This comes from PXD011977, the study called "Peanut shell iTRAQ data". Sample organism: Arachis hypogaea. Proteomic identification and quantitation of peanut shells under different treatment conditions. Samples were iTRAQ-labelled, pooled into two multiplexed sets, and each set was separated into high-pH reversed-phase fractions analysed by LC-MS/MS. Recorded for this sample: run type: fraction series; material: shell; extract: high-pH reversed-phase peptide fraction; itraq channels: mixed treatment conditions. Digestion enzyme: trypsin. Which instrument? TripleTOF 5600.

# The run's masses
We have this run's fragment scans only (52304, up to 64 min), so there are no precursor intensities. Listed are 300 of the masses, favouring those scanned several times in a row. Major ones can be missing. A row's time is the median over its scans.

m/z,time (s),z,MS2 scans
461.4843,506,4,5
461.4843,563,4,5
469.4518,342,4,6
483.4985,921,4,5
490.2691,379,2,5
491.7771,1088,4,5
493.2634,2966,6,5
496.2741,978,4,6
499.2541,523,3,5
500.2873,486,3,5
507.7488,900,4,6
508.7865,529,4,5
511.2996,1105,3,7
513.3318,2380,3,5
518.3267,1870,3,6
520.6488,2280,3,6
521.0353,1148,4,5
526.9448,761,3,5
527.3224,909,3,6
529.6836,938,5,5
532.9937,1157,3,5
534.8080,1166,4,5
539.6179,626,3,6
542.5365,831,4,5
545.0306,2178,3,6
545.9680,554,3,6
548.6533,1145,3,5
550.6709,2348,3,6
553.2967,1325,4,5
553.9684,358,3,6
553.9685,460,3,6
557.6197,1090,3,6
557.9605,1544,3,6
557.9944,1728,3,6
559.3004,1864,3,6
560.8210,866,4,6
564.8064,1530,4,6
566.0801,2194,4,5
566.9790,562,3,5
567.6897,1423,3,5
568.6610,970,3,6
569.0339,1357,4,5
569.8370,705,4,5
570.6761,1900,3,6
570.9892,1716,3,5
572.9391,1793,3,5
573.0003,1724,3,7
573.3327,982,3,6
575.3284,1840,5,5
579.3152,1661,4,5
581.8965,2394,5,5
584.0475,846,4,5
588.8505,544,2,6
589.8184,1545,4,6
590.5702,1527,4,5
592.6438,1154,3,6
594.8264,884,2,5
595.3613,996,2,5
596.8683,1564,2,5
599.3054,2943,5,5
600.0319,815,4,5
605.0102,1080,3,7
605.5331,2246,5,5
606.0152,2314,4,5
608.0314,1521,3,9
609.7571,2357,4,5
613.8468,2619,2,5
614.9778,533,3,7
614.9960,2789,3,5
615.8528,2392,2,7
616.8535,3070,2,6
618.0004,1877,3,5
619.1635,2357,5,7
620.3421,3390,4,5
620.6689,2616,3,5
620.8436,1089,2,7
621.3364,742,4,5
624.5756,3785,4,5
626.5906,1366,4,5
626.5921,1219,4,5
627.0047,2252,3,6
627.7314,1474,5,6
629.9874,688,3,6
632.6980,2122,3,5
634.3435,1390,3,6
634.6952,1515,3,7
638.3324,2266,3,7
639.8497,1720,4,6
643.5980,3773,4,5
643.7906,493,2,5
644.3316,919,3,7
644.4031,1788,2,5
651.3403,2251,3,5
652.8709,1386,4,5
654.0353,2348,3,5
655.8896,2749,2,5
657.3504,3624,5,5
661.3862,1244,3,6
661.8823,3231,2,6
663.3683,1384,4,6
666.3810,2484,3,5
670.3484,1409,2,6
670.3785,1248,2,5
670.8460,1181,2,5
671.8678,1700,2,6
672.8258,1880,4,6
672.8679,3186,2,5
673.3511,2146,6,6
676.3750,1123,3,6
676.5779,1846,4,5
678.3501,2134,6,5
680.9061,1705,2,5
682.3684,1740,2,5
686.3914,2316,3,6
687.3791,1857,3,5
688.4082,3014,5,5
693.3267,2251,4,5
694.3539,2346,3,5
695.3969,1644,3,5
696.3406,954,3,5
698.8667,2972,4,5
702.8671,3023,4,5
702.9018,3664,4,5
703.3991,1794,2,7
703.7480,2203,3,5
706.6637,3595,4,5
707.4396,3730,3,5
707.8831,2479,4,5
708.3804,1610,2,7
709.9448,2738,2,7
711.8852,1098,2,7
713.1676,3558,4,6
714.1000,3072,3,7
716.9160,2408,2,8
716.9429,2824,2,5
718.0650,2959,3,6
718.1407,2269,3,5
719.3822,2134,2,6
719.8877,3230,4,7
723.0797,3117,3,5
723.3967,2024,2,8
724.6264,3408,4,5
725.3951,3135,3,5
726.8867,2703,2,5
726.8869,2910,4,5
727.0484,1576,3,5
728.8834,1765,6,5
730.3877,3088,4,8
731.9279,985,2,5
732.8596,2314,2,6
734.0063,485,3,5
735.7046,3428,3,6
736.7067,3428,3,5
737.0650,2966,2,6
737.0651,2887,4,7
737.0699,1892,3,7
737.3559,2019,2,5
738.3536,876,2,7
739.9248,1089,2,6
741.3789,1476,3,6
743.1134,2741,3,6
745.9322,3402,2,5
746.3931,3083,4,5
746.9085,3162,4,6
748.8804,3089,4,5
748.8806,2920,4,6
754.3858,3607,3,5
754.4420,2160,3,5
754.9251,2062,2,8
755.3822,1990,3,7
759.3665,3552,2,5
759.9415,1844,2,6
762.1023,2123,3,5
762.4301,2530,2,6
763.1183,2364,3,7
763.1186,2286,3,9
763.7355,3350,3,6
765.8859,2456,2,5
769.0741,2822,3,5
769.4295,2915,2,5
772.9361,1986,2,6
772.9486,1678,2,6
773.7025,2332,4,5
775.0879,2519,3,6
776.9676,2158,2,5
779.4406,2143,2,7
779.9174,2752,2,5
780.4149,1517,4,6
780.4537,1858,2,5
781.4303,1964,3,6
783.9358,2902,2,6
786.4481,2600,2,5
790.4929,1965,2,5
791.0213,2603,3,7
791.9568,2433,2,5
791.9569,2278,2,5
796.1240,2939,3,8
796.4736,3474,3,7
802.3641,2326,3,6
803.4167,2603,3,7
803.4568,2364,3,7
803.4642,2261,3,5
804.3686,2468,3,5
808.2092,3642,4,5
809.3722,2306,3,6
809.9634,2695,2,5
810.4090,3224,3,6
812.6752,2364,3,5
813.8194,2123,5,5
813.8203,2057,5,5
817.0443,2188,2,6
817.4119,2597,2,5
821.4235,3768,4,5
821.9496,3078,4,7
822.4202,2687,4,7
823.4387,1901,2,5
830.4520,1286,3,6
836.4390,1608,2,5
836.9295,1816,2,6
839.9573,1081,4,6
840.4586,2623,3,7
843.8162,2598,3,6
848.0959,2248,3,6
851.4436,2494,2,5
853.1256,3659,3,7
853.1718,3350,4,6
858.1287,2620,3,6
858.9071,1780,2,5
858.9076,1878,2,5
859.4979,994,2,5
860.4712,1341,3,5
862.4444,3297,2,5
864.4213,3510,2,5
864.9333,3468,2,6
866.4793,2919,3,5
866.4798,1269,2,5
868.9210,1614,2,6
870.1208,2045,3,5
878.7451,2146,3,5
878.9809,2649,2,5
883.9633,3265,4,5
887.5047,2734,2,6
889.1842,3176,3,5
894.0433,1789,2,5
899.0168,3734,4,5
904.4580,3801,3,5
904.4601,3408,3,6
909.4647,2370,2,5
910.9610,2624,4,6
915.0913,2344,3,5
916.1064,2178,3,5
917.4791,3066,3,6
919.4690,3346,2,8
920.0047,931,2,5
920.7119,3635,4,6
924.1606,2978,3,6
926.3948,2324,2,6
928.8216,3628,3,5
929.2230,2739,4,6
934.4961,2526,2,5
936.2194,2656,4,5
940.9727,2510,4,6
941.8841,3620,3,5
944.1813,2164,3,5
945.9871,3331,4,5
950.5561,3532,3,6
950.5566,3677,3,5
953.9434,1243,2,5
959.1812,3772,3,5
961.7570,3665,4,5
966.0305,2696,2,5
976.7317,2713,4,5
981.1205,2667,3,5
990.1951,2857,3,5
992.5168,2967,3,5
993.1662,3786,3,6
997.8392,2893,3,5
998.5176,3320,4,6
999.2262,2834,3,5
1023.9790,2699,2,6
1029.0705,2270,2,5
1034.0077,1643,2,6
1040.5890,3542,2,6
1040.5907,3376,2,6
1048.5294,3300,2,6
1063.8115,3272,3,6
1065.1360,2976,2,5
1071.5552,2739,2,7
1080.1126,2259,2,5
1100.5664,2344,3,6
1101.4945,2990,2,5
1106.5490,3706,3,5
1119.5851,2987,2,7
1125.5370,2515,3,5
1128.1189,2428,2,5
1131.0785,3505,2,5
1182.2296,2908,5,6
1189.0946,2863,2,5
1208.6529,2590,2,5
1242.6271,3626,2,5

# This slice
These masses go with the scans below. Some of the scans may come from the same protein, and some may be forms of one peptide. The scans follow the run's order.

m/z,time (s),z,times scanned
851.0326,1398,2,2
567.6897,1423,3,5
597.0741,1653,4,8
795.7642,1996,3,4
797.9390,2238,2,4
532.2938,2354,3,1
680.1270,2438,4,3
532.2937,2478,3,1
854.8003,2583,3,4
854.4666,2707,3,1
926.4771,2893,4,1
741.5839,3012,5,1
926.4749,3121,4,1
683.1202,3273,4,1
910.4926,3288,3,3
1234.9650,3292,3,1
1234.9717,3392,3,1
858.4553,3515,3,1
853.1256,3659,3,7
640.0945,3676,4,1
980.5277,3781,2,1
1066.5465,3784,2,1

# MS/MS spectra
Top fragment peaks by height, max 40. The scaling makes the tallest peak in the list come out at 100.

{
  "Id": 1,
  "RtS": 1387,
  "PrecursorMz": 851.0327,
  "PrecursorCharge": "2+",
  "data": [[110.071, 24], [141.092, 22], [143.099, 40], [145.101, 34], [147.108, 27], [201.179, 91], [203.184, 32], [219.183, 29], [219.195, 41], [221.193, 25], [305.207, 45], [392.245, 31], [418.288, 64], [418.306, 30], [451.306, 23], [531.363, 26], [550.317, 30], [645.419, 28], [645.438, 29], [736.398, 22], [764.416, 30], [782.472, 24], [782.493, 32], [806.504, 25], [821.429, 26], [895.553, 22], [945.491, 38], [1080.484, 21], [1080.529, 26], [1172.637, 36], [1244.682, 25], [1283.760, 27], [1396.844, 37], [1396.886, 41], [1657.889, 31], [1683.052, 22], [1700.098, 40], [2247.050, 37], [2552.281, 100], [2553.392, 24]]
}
Peaks accounted for: 110.071 is immonium H, 418.288 is b1, 645.419 is b3, 782.493 is b4, 806.504 is y4, 895.553 is b5, 1283.760 is y8
Putative peptide: [iTRAQ8plex]-ILNHLIQNK[iTRAQ8plex] [probable]

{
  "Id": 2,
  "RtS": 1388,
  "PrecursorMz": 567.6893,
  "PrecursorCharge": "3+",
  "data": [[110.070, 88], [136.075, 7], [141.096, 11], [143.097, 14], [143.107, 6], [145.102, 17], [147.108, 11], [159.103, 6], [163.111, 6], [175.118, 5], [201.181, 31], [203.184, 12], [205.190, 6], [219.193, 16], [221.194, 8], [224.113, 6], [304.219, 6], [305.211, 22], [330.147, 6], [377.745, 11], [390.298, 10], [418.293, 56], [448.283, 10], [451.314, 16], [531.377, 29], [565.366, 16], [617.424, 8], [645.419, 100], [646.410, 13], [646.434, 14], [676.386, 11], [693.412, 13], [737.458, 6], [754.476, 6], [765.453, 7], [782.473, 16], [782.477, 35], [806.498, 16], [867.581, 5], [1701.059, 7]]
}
Same neutral mass as scan 1, in a different charge state and at about the same time. The peaks in common include that scan's b1, b3, b4 and y4.
Peaks accounted for: 110.070 is immonium H, 305.211 is intact tag, 390.298 is a1, 418.293 is b1, 448.283 is b5^2+, 451.314 is y1, 531.377 is b2, 617.424 is a3, 645.419 is b3, 676.386 is y3-NH3, 693.412 is y3, 765.453 is b4-NH3, 782.477 is b4, 806.498 is y4, 1701.059 is precursor
Putative peptide: [iTRAQ8plex]-ILNHLIQNK[iTRAQ8plex] [confident]

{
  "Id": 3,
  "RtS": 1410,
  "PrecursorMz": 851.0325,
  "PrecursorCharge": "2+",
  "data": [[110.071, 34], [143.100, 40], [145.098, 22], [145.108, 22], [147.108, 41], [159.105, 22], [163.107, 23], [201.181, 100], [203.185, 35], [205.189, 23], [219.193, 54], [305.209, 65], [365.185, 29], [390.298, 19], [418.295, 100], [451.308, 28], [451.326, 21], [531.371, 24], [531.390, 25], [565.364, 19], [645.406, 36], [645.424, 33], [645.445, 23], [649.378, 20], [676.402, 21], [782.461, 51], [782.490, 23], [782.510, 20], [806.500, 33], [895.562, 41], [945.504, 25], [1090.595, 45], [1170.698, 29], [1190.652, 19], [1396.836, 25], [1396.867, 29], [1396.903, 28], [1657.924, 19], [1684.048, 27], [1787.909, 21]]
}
Same precursor as scan 1 and at about the same time. Shared peaks include that scan's b1, b3, b4, b5 and y4.
Peaks accounted for: 110.071 is immonium H, 390.298 is a1, 418.295 is b1, 451.326 is y1, 531.371 is b2, 565.364 is y2, 645.424 is b3, 676.402 is y3-NH3, 782.490 is b4, 806.500 is y4, 895.562 is b5, 1170.698 is y7
Putative peptide: [iTRAQ8plex]-ILNHLIQNK[iTRAQ8plex] [confident]

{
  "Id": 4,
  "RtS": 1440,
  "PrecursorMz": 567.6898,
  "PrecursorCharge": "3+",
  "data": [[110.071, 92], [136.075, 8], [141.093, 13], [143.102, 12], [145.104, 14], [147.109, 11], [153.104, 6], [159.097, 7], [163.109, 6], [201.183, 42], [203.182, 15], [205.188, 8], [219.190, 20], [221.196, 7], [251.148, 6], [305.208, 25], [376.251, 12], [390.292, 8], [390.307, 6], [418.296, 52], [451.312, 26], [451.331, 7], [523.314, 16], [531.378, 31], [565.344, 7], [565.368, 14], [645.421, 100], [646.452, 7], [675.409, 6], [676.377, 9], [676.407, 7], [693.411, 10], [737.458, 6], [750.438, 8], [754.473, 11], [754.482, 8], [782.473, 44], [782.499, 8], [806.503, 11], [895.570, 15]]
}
The same precursor as scan 2. The peaks in common include scan 2's b1, b2, b3, b4, y1, y3 and y4.
Peaks accounted for: 110.071 is immonium H, 251.148 is internal HL, 305.208 is intact tag, 390.307 is a1, 418.296 is b1, 451.312 is y1, 531.378 is b2, 565.368 is y2, 645.421 is b3, 675.409 is y3-H2O, 693.411 is y3, 754.482 is a4, 782.473 is b4, 806.503 is y4, 895.570 is b5
Putative peptide: [iTRAQ8plex]-ILNHLIQNK[iTRAQ8plex] [confident]

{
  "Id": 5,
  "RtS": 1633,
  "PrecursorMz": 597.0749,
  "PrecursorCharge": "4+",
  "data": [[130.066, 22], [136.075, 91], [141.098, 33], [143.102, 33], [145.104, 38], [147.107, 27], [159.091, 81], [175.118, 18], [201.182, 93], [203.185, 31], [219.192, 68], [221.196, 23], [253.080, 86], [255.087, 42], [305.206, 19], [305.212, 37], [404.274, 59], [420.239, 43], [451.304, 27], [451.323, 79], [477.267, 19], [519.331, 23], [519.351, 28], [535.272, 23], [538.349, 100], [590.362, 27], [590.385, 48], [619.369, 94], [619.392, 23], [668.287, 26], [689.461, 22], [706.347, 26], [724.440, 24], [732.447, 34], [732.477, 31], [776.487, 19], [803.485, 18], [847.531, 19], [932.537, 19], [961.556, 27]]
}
Peaks accounted for: 159.091 is immonium W, 305.212 is intact tag, 404.274 is b1, 451.323 is y1, 538.349 is y2, 619.369 is b4, 724.440 is y3, 732.447 is b5, 803.485 is b6, 932.537 is b7
Putative peptide: [iTRAQ8plex]-VSAGLAENQSLSEAWSK[iTRAQ8plex] [confident]

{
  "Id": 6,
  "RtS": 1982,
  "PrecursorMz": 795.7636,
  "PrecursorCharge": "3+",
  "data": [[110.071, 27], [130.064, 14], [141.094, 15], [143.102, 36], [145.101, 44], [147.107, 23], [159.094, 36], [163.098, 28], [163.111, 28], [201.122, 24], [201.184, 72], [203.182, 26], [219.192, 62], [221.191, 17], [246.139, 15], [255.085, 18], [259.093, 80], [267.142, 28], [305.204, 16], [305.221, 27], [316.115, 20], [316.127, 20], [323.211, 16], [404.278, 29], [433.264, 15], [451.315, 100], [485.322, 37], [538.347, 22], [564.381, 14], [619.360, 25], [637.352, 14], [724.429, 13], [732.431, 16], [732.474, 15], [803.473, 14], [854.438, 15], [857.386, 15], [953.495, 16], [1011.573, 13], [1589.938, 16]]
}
The same neutral mass as scan 5, in a different charge state, but 6 min later. The peaks in common include that scan's b1, y1, y2 and y3.
Peaks accounted for: 404.278 is b1, 451.315 is y1, 538.347 is y2, 724.429 is y3
Putative peptide: [iTRAQ8plex]-VSAGLAENQSLSEAWSK[iTRAQ8plex] [probable]

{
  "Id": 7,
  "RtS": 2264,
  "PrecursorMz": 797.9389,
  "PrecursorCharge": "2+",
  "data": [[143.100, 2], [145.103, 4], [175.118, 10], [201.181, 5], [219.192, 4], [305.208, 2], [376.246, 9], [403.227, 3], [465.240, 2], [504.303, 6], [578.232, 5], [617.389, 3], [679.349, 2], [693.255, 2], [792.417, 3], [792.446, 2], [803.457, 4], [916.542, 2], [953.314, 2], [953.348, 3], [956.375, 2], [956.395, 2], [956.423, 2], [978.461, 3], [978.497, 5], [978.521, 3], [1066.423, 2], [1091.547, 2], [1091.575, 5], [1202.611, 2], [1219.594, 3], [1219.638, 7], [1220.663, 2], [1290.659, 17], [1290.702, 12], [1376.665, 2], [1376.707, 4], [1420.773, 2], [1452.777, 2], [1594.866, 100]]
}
Peaks accounted for: 175.118 is y1, 376.246 is b1, 403.227 is y3, 504.303 is b2, 617.389 is b3, 679.349 is y5, 792.417 is y6, 803.457 is b5, 916.542 is b6, 978.497 is y8, 1091.575 is y9, 1202.611 is y10-NH3, 1219.638 is y10, 1420.773 is b10, 1594.866 is precursor
Putative peptide: [iTRAQ8plex]-AQLGEIFELDR [confident]

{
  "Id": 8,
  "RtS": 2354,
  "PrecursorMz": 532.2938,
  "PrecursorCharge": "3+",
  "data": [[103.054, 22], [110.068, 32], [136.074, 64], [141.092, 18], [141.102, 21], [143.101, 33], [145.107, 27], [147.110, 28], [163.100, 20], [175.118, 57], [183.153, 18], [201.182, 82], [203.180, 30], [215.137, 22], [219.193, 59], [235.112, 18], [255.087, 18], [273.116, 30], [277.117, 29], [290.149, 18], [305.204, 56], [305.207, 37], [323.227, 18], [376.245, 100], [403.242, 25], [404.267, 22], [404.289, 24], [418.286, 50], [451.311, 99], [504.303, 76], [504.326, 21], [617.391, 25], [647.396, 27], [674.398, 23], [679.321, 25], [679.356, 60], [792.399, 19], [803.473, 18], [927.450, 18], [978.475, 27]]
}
The same neutral mass as scan 7, in a different charge state. The peaks in common include that scan's b1, b2, b3, y1 and y8.
Peaks accounted for: 175.118 is y1, 273.116 is y2-NH3, 290.149 is y2, 376.245 is b1, 504.303 is b2, 617.391 is b3, 674.398 is b4, 978.475 is y8
Putative peptide: [iTRAQ8plex]-AQLGEIFELDR [confident]

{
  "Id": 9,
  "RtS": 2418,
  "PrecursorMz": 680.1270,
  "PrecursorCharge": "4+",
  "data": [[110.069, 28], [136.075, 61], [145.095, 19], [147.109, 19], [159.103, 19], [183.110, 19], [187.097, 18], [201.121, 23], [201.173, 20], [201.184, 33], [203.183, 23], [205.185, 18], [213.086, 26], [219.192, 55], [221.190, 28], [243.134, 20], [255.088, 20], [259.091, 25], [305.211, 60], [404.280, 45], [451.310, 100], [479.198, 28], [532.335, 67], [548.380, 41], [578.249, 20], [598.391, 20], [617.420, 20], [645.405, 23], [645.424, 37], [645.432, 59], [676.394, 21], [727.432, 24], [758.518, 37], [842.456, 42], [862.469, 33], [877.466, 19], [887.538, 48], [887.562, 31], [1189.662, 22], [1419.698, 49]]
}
Peaks accounted for: 110.069 is immonium H, 305.211 is intact tag, 404.280 is b1, 451.310 is y1, 532.335 is b2, 598.391 is y2, 617.420 is a3, 645.424 is b3, 727.432 is y3, 758.518 is b4, 842.456 is y4, 887.562 is b5, 1419.698 is y9
Putative peptide: [iTRAQ8plex]-VQLLEIAQVPDEHVN[Deamidated]EFK[iTRAQ8plex] [confident]

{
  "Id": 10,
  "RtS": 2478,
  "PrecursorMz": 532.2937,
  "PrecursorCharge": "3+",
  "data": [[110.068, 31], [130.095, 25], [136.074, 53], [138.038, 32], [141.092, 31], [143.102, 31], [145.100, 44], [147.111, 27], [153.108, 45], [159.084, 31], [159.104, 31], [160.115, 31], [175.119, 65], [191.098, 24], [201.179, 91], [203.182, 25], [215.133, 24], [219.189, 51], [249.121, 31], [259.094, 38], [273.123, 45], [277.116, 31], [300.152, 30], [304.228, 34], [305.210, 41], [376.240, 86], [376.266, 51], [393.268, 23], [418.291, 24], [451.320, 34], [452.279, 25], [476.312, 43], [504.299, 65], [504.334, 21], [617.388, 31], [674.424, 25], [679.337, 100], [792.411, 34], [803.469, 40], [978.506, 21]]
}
The same precursor as scan 8, but 2 min later. Shared peaks include that scan's b2, b3 and y1.
Peaks accounted for: 175.119 is y1, 273.123 is y2-NH3, 300.152 is internal LGE, 305.210 is intact tag, 476.312 is a2, 504.299 is b2, 617.388 is b3, 674.424 is b4, 679.337 is y5, 792.411 is y6, 803.469 is b5, 978.506 is y8
Putative peptide: [iTRAQ8plex]-AQLGEIFELDR [confident]

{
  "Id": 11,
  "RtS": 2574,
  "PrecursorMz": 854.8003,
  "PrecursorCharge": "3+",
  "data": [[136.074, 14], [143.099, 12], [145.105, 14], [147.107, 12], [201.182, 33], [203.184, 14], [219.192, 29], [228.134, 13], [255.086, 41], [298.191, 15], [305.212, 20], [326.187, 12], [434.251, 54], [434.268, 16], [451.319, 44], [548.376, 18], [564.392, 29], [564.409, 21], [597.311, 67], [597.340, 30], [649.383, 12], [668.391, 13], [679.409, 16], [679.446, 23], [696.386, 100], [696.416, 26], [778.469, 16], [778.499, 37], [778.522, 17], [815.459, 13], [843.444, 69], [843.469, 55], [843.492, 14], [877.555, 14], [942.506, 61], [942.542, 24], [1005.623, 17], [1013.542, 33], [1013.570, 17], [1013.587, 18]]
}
Peaks accounted for: 136.074 is immonium Y, 228.134 is internal GAV, 305.212 is intact tag, 434.251 is b1, 451.319 is y1, 564.409 is y2, 597.311 is b2, 668.391 is a3, 696.386 is b3, 778.499 is y4, 815.459 is a4, 843.444 is b4, 877.555 is y5, 942.506 is b5, 1005.623 is y7, 1013.570 is b6
Putative peptide: [iTRAQ8plex]-EYVFVANSDN[Deamidated]LGAVVDLK[iTRAQ8plex] [possible]; else [iTRAQ8plex]-EYVFVAN[Deamidated]SDNLGAVVDLK[iTRAQ8plex] [unlikely]; else [iTRAQ8plex]-EYVFVANSDNLGAVVDLK[iTRAQ8plex] selected as M+1 [unlikely]

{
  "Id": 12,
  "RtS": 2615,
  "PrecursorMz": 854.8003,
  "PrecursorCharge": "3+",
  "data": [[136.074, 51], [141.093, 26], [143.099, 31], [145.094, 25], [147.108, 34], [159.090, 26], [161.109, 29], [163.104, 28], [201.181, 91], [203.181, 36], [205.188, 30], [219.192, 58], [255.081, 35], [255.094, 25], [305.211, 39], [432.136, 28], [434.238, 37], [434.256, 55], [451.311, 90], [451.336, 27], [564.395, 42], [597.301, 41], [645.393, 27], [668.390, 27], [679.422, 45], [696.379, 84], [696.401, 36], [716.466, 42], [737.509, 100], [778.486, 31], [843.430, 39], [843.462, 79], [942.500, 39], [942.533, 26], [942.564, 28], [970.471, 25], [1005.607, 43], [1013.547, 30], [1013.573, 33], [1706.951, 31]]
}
Peaks accounted for: 136.074 is immonium Y, 305.211 is intact tag, 434.256 is b1, 451.311 is y1, 564.395 is y2, 597.301 is b2, 668.390 is a3, 679.422 is y3, 696.379 is b3, 778.486 is y4, 843.462 is b4, 942.533 is b5, 1005.607 is y7, 1013.573 is b6
Putative peptide: [iTRAQ8plex]-EYVFVANSDN[Deamidated]LGAVVDLK[iTRAQ8plex] [possible]; else [iTRAQ8plex]-EYVFVAN[Deamidated]SDNLGAVVDLK[iTRAQ8plex] [unlikely]; else [iTRAQ8plex]-EYVFVANSDNLGAVVDLK[iTRAQ8plex] selected as M+1 [unlikely]

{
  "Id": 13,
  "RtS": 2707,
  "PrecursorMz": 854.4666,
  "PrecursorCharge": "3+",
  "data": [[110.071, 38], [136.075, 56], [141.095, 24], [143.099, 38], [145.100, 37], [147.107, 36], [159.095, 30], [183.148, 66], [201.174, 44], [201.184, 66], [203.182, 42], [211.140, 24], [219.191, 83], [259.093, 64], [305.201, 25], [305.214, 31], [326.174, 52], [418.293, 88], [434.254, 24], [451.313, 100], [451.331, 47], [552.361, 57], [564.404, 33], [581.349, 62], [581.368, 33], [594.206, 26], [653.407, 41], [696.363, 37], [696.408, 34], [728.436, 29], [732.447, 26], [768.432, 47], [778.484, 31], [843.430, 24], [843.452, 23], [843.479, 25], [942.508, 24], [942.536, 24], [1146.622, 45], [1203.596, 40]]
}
Peaks accounted for: 136.075 is immonium Y, 305.214 is intact tag, 434.254 is b1, 451.313 is y1, 564.404 is y2, 778.484 is y4, 843.452 is b4, 942.536 is b5
Putative peptide: [iTRAQ8plex]-EYVFVANSDNLGAVVDLK[iTRAQ8plex] [probable]

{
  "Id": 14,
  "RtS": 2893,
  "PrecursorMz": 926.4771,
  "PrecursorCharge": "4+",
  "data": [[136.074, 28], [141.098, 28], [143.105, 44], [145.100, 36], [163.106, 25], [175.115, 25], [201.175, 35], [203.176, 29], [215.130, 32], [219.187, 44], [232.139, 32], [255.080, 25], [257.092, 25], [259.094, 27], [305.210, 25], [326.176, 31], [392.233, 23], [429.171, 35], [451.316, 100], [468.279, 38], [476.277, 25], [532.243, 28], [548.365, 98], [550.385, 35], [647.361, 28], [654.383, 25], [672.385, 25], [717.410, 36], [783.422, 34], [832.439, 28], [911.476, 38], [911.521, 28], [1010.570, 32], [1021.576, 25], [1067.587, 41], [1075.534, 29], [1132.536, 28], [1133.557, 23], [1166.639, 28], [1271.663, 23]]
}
Peaks accounted for: 136.074 is immonium Y, 305.210 is intact tag, 451.316 is y1, 468.279 is b1, 550.385 is y2, 654.383 is b3, 783.422 is b4, 911.476 is b5, 1021.576 is y7, 1067.587 is b7, 1166.639 is b8, 1271.663 is y9
Putative peptide: [iTRAQ8plex]-YSVEQVGVTVEFYGGELNGVSYSDPATVK[iTRAQ8plex] [probable]

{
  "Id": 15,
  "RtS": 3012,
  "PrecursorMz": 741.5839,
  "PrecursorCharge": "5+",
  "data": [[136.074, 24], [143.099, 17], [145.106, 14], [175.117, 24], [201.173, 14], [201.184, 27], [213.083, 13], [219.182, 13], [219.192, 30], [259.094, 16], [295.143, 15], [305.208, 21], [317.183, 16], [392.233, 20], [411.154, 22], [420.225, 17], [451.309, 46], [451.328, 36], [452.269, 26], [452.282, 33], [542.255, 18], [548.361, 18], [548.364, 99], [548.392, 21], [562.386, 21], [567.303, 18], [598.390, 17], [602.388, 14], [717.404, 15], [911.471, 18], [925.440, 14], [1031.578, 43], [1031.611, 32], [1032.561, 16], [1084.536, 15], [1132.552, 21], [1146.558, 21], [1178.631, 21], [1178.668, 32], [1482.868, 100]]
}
Peaks accounted for: 136.074 is immonium Y, 911.471 is b5
Putative peptide: [iTRAQ8plex]-YSVEQVGVTVEFYGGELNGVSYSDPATVK[iTRAQ8plex] selected as M+1 [unlikely]; else [iTRAQ8plex]-YSVEQVGVTVEFYGGELN[Deamidated]GVSYSDPATVK[iTRAQ8plex] [unlikely]
A deamidated peptide is hard to tell from a heavier isotope of the unmodified one.

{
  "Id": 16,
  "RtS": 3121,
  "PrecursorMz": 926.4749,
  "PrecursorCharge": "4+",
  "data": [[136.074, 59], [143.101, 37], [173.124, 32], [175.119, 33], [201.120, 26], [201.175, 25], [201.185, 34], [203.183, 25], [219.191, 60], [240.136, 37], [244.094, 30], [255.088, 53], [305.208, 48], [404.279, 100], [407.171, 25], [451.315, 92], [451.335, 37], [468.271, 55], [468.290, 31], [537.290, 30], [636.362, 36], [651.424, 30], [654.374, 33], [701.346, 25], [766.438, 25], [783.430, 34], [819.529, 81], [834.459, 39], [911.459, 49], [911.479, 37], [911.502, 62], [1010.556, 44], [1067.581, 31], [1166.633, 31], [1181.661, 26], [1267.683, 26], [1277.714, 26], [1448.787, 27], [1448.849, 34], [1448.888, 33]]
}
Same precursor as scan 14, but 4 min later. Shared peaks include that scan's b1, b3, b4, b5, b7, b8 and y1.
Peaks accounted for: 136.074 is immonium Y, 244.094 is internal GGE, 451.315 is y1, 468.271 is b1, 537.290 is b2-H2O, 636.362 is b3-H2O, 651.424 is y3, 654.374 is b3, 783.430 is b4, 819.529 is y5, 911.479 is b5, 1010.556 is b6, 1067.581 is b7, 1166.633 is b8, 1267.683 is b9
Putative peptide: [iTRAQ8plex]-YSVEQVGVTVEFYGGELNGVSYSDPATVK[iTRAQ8plex] [probable]

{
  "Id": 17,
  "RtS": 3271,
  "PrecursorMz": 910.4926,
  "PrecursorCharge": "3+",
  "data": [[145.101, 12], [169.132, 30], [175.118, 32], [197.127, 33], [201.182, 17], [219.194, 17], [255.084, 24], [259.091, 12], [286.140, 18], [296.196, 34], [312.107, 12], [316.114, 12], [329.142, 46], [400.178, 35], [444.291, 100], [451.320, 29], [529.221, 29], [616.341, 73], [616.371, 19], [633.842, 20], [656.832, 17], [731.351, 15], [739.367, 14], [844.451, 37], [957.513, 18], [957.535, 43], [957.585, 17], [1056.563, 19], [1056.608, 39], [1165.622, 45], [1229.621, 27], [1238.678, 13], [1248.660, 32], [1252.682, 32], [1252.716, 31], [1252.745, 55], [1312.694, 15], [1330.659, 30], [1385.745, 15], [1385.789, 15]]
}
Peaks accounted for: 175.118 is y1, 286.140 is internal IDG, 296.196 is internal PVV, 444.291 is y4, 616.341 is y6, 656.832 is b8-H2O^2+, 731.351 is y7, 739.367 is b9^2+, 844.451 is y8, 957.535 is y9, 1056.608 is y10, 1165.622 is b7-CH4SO, 1229.621 is b7, 1252.716 is y12, 1330.659 is b8
Putative peptide: [iTRAQ8plex]-RM[Oxidation]PTFFETFPVVLIDGDGIVR [probable]

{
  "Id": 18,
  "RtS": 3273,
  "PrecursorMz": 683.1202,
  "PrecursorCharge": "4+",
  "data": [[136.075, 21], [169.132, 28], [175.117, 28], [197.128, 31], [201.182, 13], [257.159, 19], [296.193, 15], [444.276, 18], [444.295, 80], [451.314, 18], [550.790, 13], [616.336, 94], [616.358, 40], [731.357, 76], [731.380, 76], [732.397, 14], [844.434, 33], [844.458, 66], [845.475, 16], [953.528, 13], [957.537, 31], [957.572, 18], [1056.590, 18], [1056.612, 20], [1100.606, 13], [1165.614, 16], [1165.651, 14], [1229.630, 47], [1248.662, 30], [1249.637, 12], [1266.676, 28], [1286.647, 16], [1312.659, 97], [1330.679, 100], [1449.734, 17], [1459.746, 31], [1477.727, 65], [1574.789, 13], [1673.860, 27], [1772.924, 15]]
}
The same neutral mass as scan 17, in a different charge state and at about the same time. Recurring here: that scan's b8, y1, y4, y6, y7, y8, y9 and y10.
Peaks accounted for: 169.132 is internal PV-CO, 175.117 is y1, 197.128 is internal PV, 257.159 is y2-NH3, 444.295 is y4, 550.790 is b6^2+, 616.336 is y6, 731.357 is y7, 844.458 is y8, 953.528 is b5, 957.537 is y9, 1056.612 is y10, 1100.606 is b6, 1229.630 is b7, 1266.676 is b8-CH4SO, 1312.659 is b8-H2O, 1330.679 is b8, 1459.746 is b9-H2O, 1477.727 is b9, 1574.789 is b10, 1673.860 is b11, 1772.924 is b12
Putative peptide: [iTRAQ8plex]-RM[Oxidation]PTFFETFPVVLIDGDGIVR [confident]

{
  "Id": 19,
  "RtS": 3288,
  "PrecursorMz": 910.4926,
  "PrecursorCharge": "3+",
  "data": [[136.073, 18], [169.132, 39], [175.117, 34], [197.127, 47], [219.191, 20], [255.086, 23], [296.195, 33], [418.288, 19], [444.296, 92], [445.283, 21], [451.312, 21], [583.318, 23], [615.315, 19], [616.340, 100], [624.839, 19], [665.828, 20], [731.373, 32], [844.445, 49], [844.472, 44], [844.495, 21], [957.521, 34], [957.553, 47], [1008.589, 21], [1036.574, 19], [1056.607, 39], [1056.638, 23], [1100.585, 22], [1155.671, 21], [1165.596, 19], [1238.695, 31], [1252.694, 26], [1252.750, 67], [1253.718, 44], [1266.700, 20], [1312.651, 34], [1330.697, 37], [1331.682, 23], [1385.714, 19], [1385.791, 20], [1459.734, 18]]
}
Same precursor as scan 17 and at about the same time. The peaks in common include that scan's y1, y4, y6, y8, y9 and y10.
Peaks accounted for: 169.132 is internal PV-CO, 175.117 is y1, 197.127 is internal PV, 296.195 is internal PVV, 444.296 is y4, 615.315 is b7^2+, 616.340 is y6, 731.373 is y7, 844.445 is y8, 957.521 is y9, 1056.607 is y10, 1100.585 is b6, 1155.671 is y11, 1252.750 is y12, 1312.651 is b8-H2O, 1330.697 is b8, 1459.734 is b9-H2O
Putative peptide: [iTRAQ8plex]-RM[Oxidation]PTFFETFPVVLIDGDGIVR [confident]

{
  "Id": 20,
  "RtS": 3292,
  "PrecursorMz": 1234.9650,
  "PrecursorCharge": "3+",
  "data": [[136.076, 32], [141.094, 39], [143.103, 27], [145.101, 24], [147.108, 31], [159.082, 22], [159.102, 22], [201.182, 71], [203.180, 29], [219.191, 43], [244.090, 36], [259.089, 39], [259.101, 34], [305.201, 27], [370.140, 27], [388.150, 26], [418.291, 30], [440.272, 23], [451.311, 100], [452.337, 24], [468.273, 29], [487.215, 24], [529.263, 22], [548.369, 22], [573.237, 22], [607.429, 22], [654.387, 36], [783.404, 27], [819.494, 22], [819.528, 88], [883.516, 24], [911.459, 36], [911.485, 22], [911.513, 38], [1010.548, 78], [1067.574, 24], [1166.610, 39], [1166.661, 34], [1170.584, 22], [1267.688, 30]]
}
Same neutral mass as scan 16, at another charge, but 3 min later. The peaks in common include that scan's b1, b3, b5, b6, b7, b9, y1 and y5.
Peaks accounted for: 136.076 is immonium Y, 440.272 is a1, 451.311 is y1, 468.273 is b1, 654.387 is b3, 783.404 is b4, 819.528 is y5, 911.485 is b5, 1010.548 is b6, 1067.574 is b7, 1267.688 is b9
Putative peptide: [iTRAQ8plex]-YSVEQVGVTVEFYGGELNGVSYSDPATVK[iTRAQ8plex] [probable]

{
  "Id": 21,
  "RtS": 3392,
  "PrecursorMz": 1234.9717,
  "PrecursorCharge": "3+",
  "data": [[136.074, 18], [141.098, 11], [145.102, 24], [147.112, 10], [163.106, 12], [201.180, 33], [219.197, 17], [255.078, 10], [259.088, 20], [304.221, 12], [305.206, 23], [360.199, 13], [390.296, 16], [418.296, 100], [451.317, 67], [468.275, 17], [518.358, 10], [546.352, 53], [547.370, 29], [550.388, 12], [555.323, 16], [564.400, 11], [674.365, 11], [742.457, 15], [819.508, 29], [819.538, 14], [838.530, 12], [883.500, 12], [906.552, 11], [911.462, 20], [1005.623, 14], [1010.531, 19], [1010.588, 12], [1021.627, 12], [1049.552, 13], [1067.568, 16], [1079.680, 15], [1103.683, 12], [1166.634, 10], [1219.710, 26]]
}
Same neutral mass as scan 14, at another charge, but 8 min later. Recurring here: that scan's b1, b5, b7, b8, y1 and y2.
Peaks accounted for: 136.074 is immonium Y, 451.317 is y1, 468.275 is b1, 550.388 is y2, 819.538 is y5, 911.462 is b5, 1010.531 is b6, 1049.552 is b7-H2O, 1067.568 is b7, 1166.634 is b8
Putative peptide: [iTRAQ8plex]-YSVEQVGVTVEFYGGELNGVSYSDPATVK[iTRAQ8plex] [probable]

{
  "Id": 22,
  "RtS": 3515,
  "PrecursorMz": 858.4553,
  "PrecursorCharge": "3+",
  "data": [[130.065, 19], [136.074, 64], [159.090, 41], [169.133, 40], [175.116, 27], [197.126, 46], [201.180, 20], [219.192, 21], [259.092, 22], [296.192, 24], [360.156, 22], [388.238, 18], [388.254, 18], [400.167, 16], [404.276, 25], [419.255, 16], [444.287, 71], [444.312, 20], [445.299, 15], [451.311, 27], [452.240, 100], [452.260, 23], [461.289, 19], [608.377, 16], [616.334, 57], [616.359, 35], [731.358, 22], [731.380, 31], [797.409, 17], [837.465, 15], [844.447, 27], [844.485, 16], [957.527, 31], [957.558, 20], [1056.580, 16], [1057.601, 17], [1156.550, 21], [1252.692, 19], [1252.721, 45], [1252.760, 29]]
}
Relative to scan 18, this peptide measures about 156.11 Da lighter. The peaks in common include that scan's y1, y4, y6, y7, y8 and y9. Shifted by that mass: that scan's b5 to 797.409 (b4 here).
Peaks accounted for: 175.116 is y1, 296.192 is internal PVV, 444.287 is y4, 452.240 is b1, 616.334 is y6, 731.358 is y7, 797.409 is b4, 844.447 is y8, 957.527 is y9, 1056.580 is y10, 1156.550 is b7-H2O, 1252.721 is y12
Putative peptide: [iTRAQ8plex]-M[Oxidation]PTFFETFPVVLIDGDGIVR [probable]

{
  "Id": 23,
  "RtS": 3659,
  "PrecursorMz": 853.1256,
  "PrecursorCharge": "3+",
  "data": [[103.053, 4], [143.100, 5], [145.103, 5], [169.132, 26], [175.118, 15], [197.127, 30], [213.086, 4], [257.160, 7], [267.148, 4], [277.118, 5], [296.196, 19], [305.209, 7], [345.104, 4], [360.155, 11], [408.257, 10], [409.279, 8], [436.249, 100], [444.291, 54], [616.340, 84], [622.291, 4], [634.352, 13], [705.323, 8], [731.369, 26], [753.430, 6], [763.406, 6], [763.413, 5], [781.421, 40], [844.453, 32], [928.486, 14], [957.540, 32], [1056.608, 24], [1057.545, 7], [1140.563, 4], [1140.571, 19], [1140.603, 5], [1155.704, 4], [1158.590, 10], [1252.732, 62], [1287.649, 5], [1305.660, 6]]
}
Compared with scan 22, the neutral mass is about 15.99 Da lighter. The peaks in common include that scan's y1, y4, y6, y7, y8, y9 and y12. Moved by the same mass: that scan's b1 to 436.249, b4 to 781.421.
Peaks accounted for: 169.132 is internal PV-CO, 175.118 is y1, 197.127 is internal PV, 257.160 is y2-NH3, 277.118 is internal FE, 296.196 is internal PVV, 345.104 is internal DGDG, 408.257 is a1, 409.279 is internal PVVL, 436.249 is b1, 444.291 is y4, 616.340 is y6, 622.291 is internal PTFFE, 634.352 is b3, 731.369 is y7, 753.430 is a4, 763.413 is b4-H2O, 781.421 is b4, 844.453 is y8, 928.486 is b5, 957.540 is y9, 1056.608 is y10, 1057.545 is b6, 1140.571 is b7-H2O, 1158.590 is b7, 1252.732 is y12, 1287.649 is b8-H2O, 1305.660 is b8
Putative peptide: [iTRAQ8plex]-MPTFFETFPVVLIDGDGIVR [confident]

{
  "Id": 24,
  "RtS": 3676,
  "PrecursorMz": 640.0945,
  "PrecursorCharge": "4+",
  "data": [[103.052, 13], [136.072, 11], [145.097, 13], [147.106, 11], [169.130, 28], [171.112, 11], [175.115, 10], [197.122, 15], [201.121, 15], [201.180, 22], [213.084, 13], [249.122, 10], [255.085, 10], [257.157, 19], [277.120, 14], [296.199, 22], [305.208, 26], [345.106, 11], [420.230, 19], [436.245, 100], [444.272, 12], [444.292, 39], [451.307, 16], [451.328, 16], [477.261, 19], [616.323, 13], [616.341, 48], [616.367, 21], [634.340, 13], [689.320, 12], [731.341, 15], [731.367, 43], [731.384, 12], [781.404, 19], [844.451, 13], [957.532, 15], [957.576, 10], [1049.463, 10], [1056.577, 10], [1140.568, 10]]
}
The same neutral mass as scan 23, at another charge and at about the same time. Recurring here: scan 23's y4, y6, y7, y8 and y9.
Peaks accounted for: 257.157 is y2-NH3, 296.199 is internal PVV, 345.106 is internal DGDG, 444.292 is y4, 616.341 is y6, 731.367 is y7, 844.451 is y8, 957.532 is y9, 1140.568 is b7-H2O
Putative peptide: [iTRAQ8plex]-MPTFFETFPVVLIDGDGIVR [probable]

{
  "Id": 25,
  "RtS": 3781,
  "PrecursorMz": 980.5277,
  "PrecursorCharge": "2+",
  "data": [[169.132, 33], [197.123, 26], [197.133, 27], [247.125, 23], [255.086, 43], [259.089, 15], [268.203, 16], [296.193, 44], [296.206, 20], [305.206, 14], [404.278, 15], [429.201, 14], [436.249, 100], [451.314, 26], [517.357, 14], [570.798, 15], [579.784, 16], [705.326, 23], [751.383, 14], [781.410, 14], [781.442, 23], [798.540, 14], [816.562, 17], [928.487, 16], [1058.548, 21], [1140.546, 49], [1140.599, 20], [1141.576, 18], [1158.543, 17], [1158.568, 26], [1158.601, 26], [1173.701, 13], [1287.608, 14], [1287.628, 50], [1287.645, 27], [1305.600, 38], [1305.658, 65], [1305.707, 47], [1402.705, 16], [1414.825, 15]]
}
Compared with scan 23, the neutral mass is about 597.31 Da lighter. The peaks in common include scan 23's b1, b4, b5, b7 and b8.
Peaks accounted for: 247.125 is y2, 296.193 is internal PVV, 436.249 is b1, 781.410 is b4, 928.487 is b5, 1140.546 is b7-H2O, 1158.568 is b7, 1287.645 is b8-H2O, 1305.658 is b8, 1402.705 is b9
Putative peptide: [iTRAQ8plex]-MPTFFETFPVVLID [confident]

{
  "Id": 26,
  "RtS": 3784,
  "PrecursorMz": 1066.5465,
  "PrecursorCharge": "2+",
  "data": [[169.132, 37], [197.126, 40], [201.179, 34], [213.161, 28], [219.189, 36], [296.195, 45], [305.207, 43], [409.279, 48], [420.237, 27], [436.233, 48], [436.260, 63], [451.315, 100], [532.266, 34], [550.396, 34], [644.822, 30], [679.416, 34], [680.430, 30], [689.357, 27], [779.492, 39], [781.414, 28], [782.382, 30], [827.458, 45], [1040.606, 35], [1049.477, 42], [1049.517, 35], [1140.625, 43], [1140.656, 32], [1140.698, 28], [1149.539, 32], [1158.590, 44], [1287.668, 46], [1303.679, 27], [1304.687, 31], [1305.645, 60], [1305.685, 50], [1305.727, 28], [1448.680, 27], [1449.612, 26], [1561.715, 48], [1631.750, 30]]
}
Compared with scan 25, this peptide measures about 172.04 Da heavier. Recurring here: scan 25's b1, b4, b7 and b8.
Peaks accounted for: 436.260 is b1, 532.266 is y5, 781.414 is b4, 827.458 is y8, 1158.590 is b7, 1287.668 is b8-H2O, 1305.645 is b8
Putative peptide: [iTRAQ8plex]-MPTFFETFPVVLIDGD [likely]

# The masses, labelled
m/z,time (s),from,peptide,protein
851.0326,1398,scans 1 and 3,[iTRAQ8plex]-ILNHLIQNK[iTRAQ8plex],UTP--glucose-1-phosphate uridylyltransferase (A0A445DQ58)
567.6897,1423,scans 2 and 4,[iTRAQ8plex]-ILNHLIQNK[iTRAQ8plex],UTP--glucose-1-phosphate uridylyltransferase (A0A445DQ58)
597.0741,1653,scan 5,[iTRAQ8plex]-VSAGLAENQSLSEAWSK[iTRAQ8plex],psbB
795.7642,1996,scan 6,[iTRAQ8plex]-VSAGLAENQSLSEAWSK[iTRAQ8plex],psbB
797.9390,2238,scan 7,[iTRAQ8plex]-AQLGEIFELDR,psbB
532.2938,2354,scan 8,[iTRAQ8plex]-AQLGEIFELDR,psbB
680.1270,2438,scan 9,[iTRAQ8plex]-VQLLEIAQVPDEHVN[Deamidated]EFK[iTRAQ8plex],UTP--glucose-1-phosphate uridylyltransferase (A0A445DQ58)
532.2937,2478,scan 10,[iTRAQ8plex]-AQLGEIFELDR,psbB
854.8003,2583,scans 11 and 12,[iTRAQ8plex]-EYVFVANSDN[Deamidated]LGAVVDLK[iTRAQ8plex] (modification uncertain),UTP--glucose-1-phosphate uridylyltransferase (A0A445DQ58)
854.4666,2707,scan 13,[iTRAQ8plex]-EYVFVANSDNLGAVVDLK[iTRAQ8plex],UTP--glucose-1-phosphate uridylyltransferase (A0A445DQ58)
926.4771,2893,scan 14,[iTRAQ8plex]-YSVEQVGVTVEFYGGELNGVSYSDPATVK[iTRAQ8plex],psbB
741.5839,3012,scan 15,[iTRAQ8plex]-YSVEQVGVTVEFYGGELNGVSYSDPATVK[iTRAQ8plex] selected as M+1 (only a guess),"psbB, if the peptide is right"
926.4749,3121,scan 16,[iTRAQ8plex]-YSVEQVGVTVEFYGGELNGVSYSDPATVK[iTRAQ8plex],psbB
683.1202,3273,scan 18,[iTRAQ8plex]-RM[Oxidation]PTFFETFPVVLIDGDGIVR,psbB
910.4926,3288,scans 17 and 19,[iTRAQ8plex]-RM[Oxidation]PTFFETFPVVLIDGDGIVR,psbB
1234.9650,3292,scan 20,[iTRAQ8plex]-YSVEQVGVTVEFYGGELNGVSYSDPATVK[iTRAQ8plex],psbB
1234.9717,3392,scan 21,[iTRAQ8plex]-YSVEQVGVTVEFYGGELNGVSYSDPATVK[iTRAQ8plex],psbB
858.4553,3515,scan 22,[iTRAQ8plex]-M[Oxidation]PTFFETFPVVLIDGDGIVR,psbB
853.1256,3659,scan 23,[iTRAQ8plex]-MPTFFETFPVVLIDGDGIVR,psbB
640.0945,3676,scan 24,[iTRAQ8plex]-MPTFFETFPVVLIDGDGIVR,psbB
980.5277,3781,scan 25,[iTRAQ8plex]-MPTFFETFPVVLID,psbB
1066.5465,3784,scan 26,[iTRAQ8plex]-MPTFFETFPVVLIDGD (uncertain),"psbB, if the peptide is right"

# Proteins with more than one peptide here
- Scans 1, 2, 3, 4, 9, 11, 12 and 13: 3 peptides of UTP--glucose-1-phosphate uridylyltransferase (Ahy_A03g011249, A0A445DQ58). These scans cover residues 220-246 and 273-290 of its 475 residues.
- Scans 5, 6, 7, 8, 10, 14, 16, 17, 18, 19, 20, 21, 22, 23, 24 and 25: 6 peptides of Photosystem II CP47 reaction center protein (psbB, A0A191UJ98). These scans cover residues 288-304, 358-378, 390-418 and 424-434 of its 508 residues. Scans 15 and 26 may belong here too.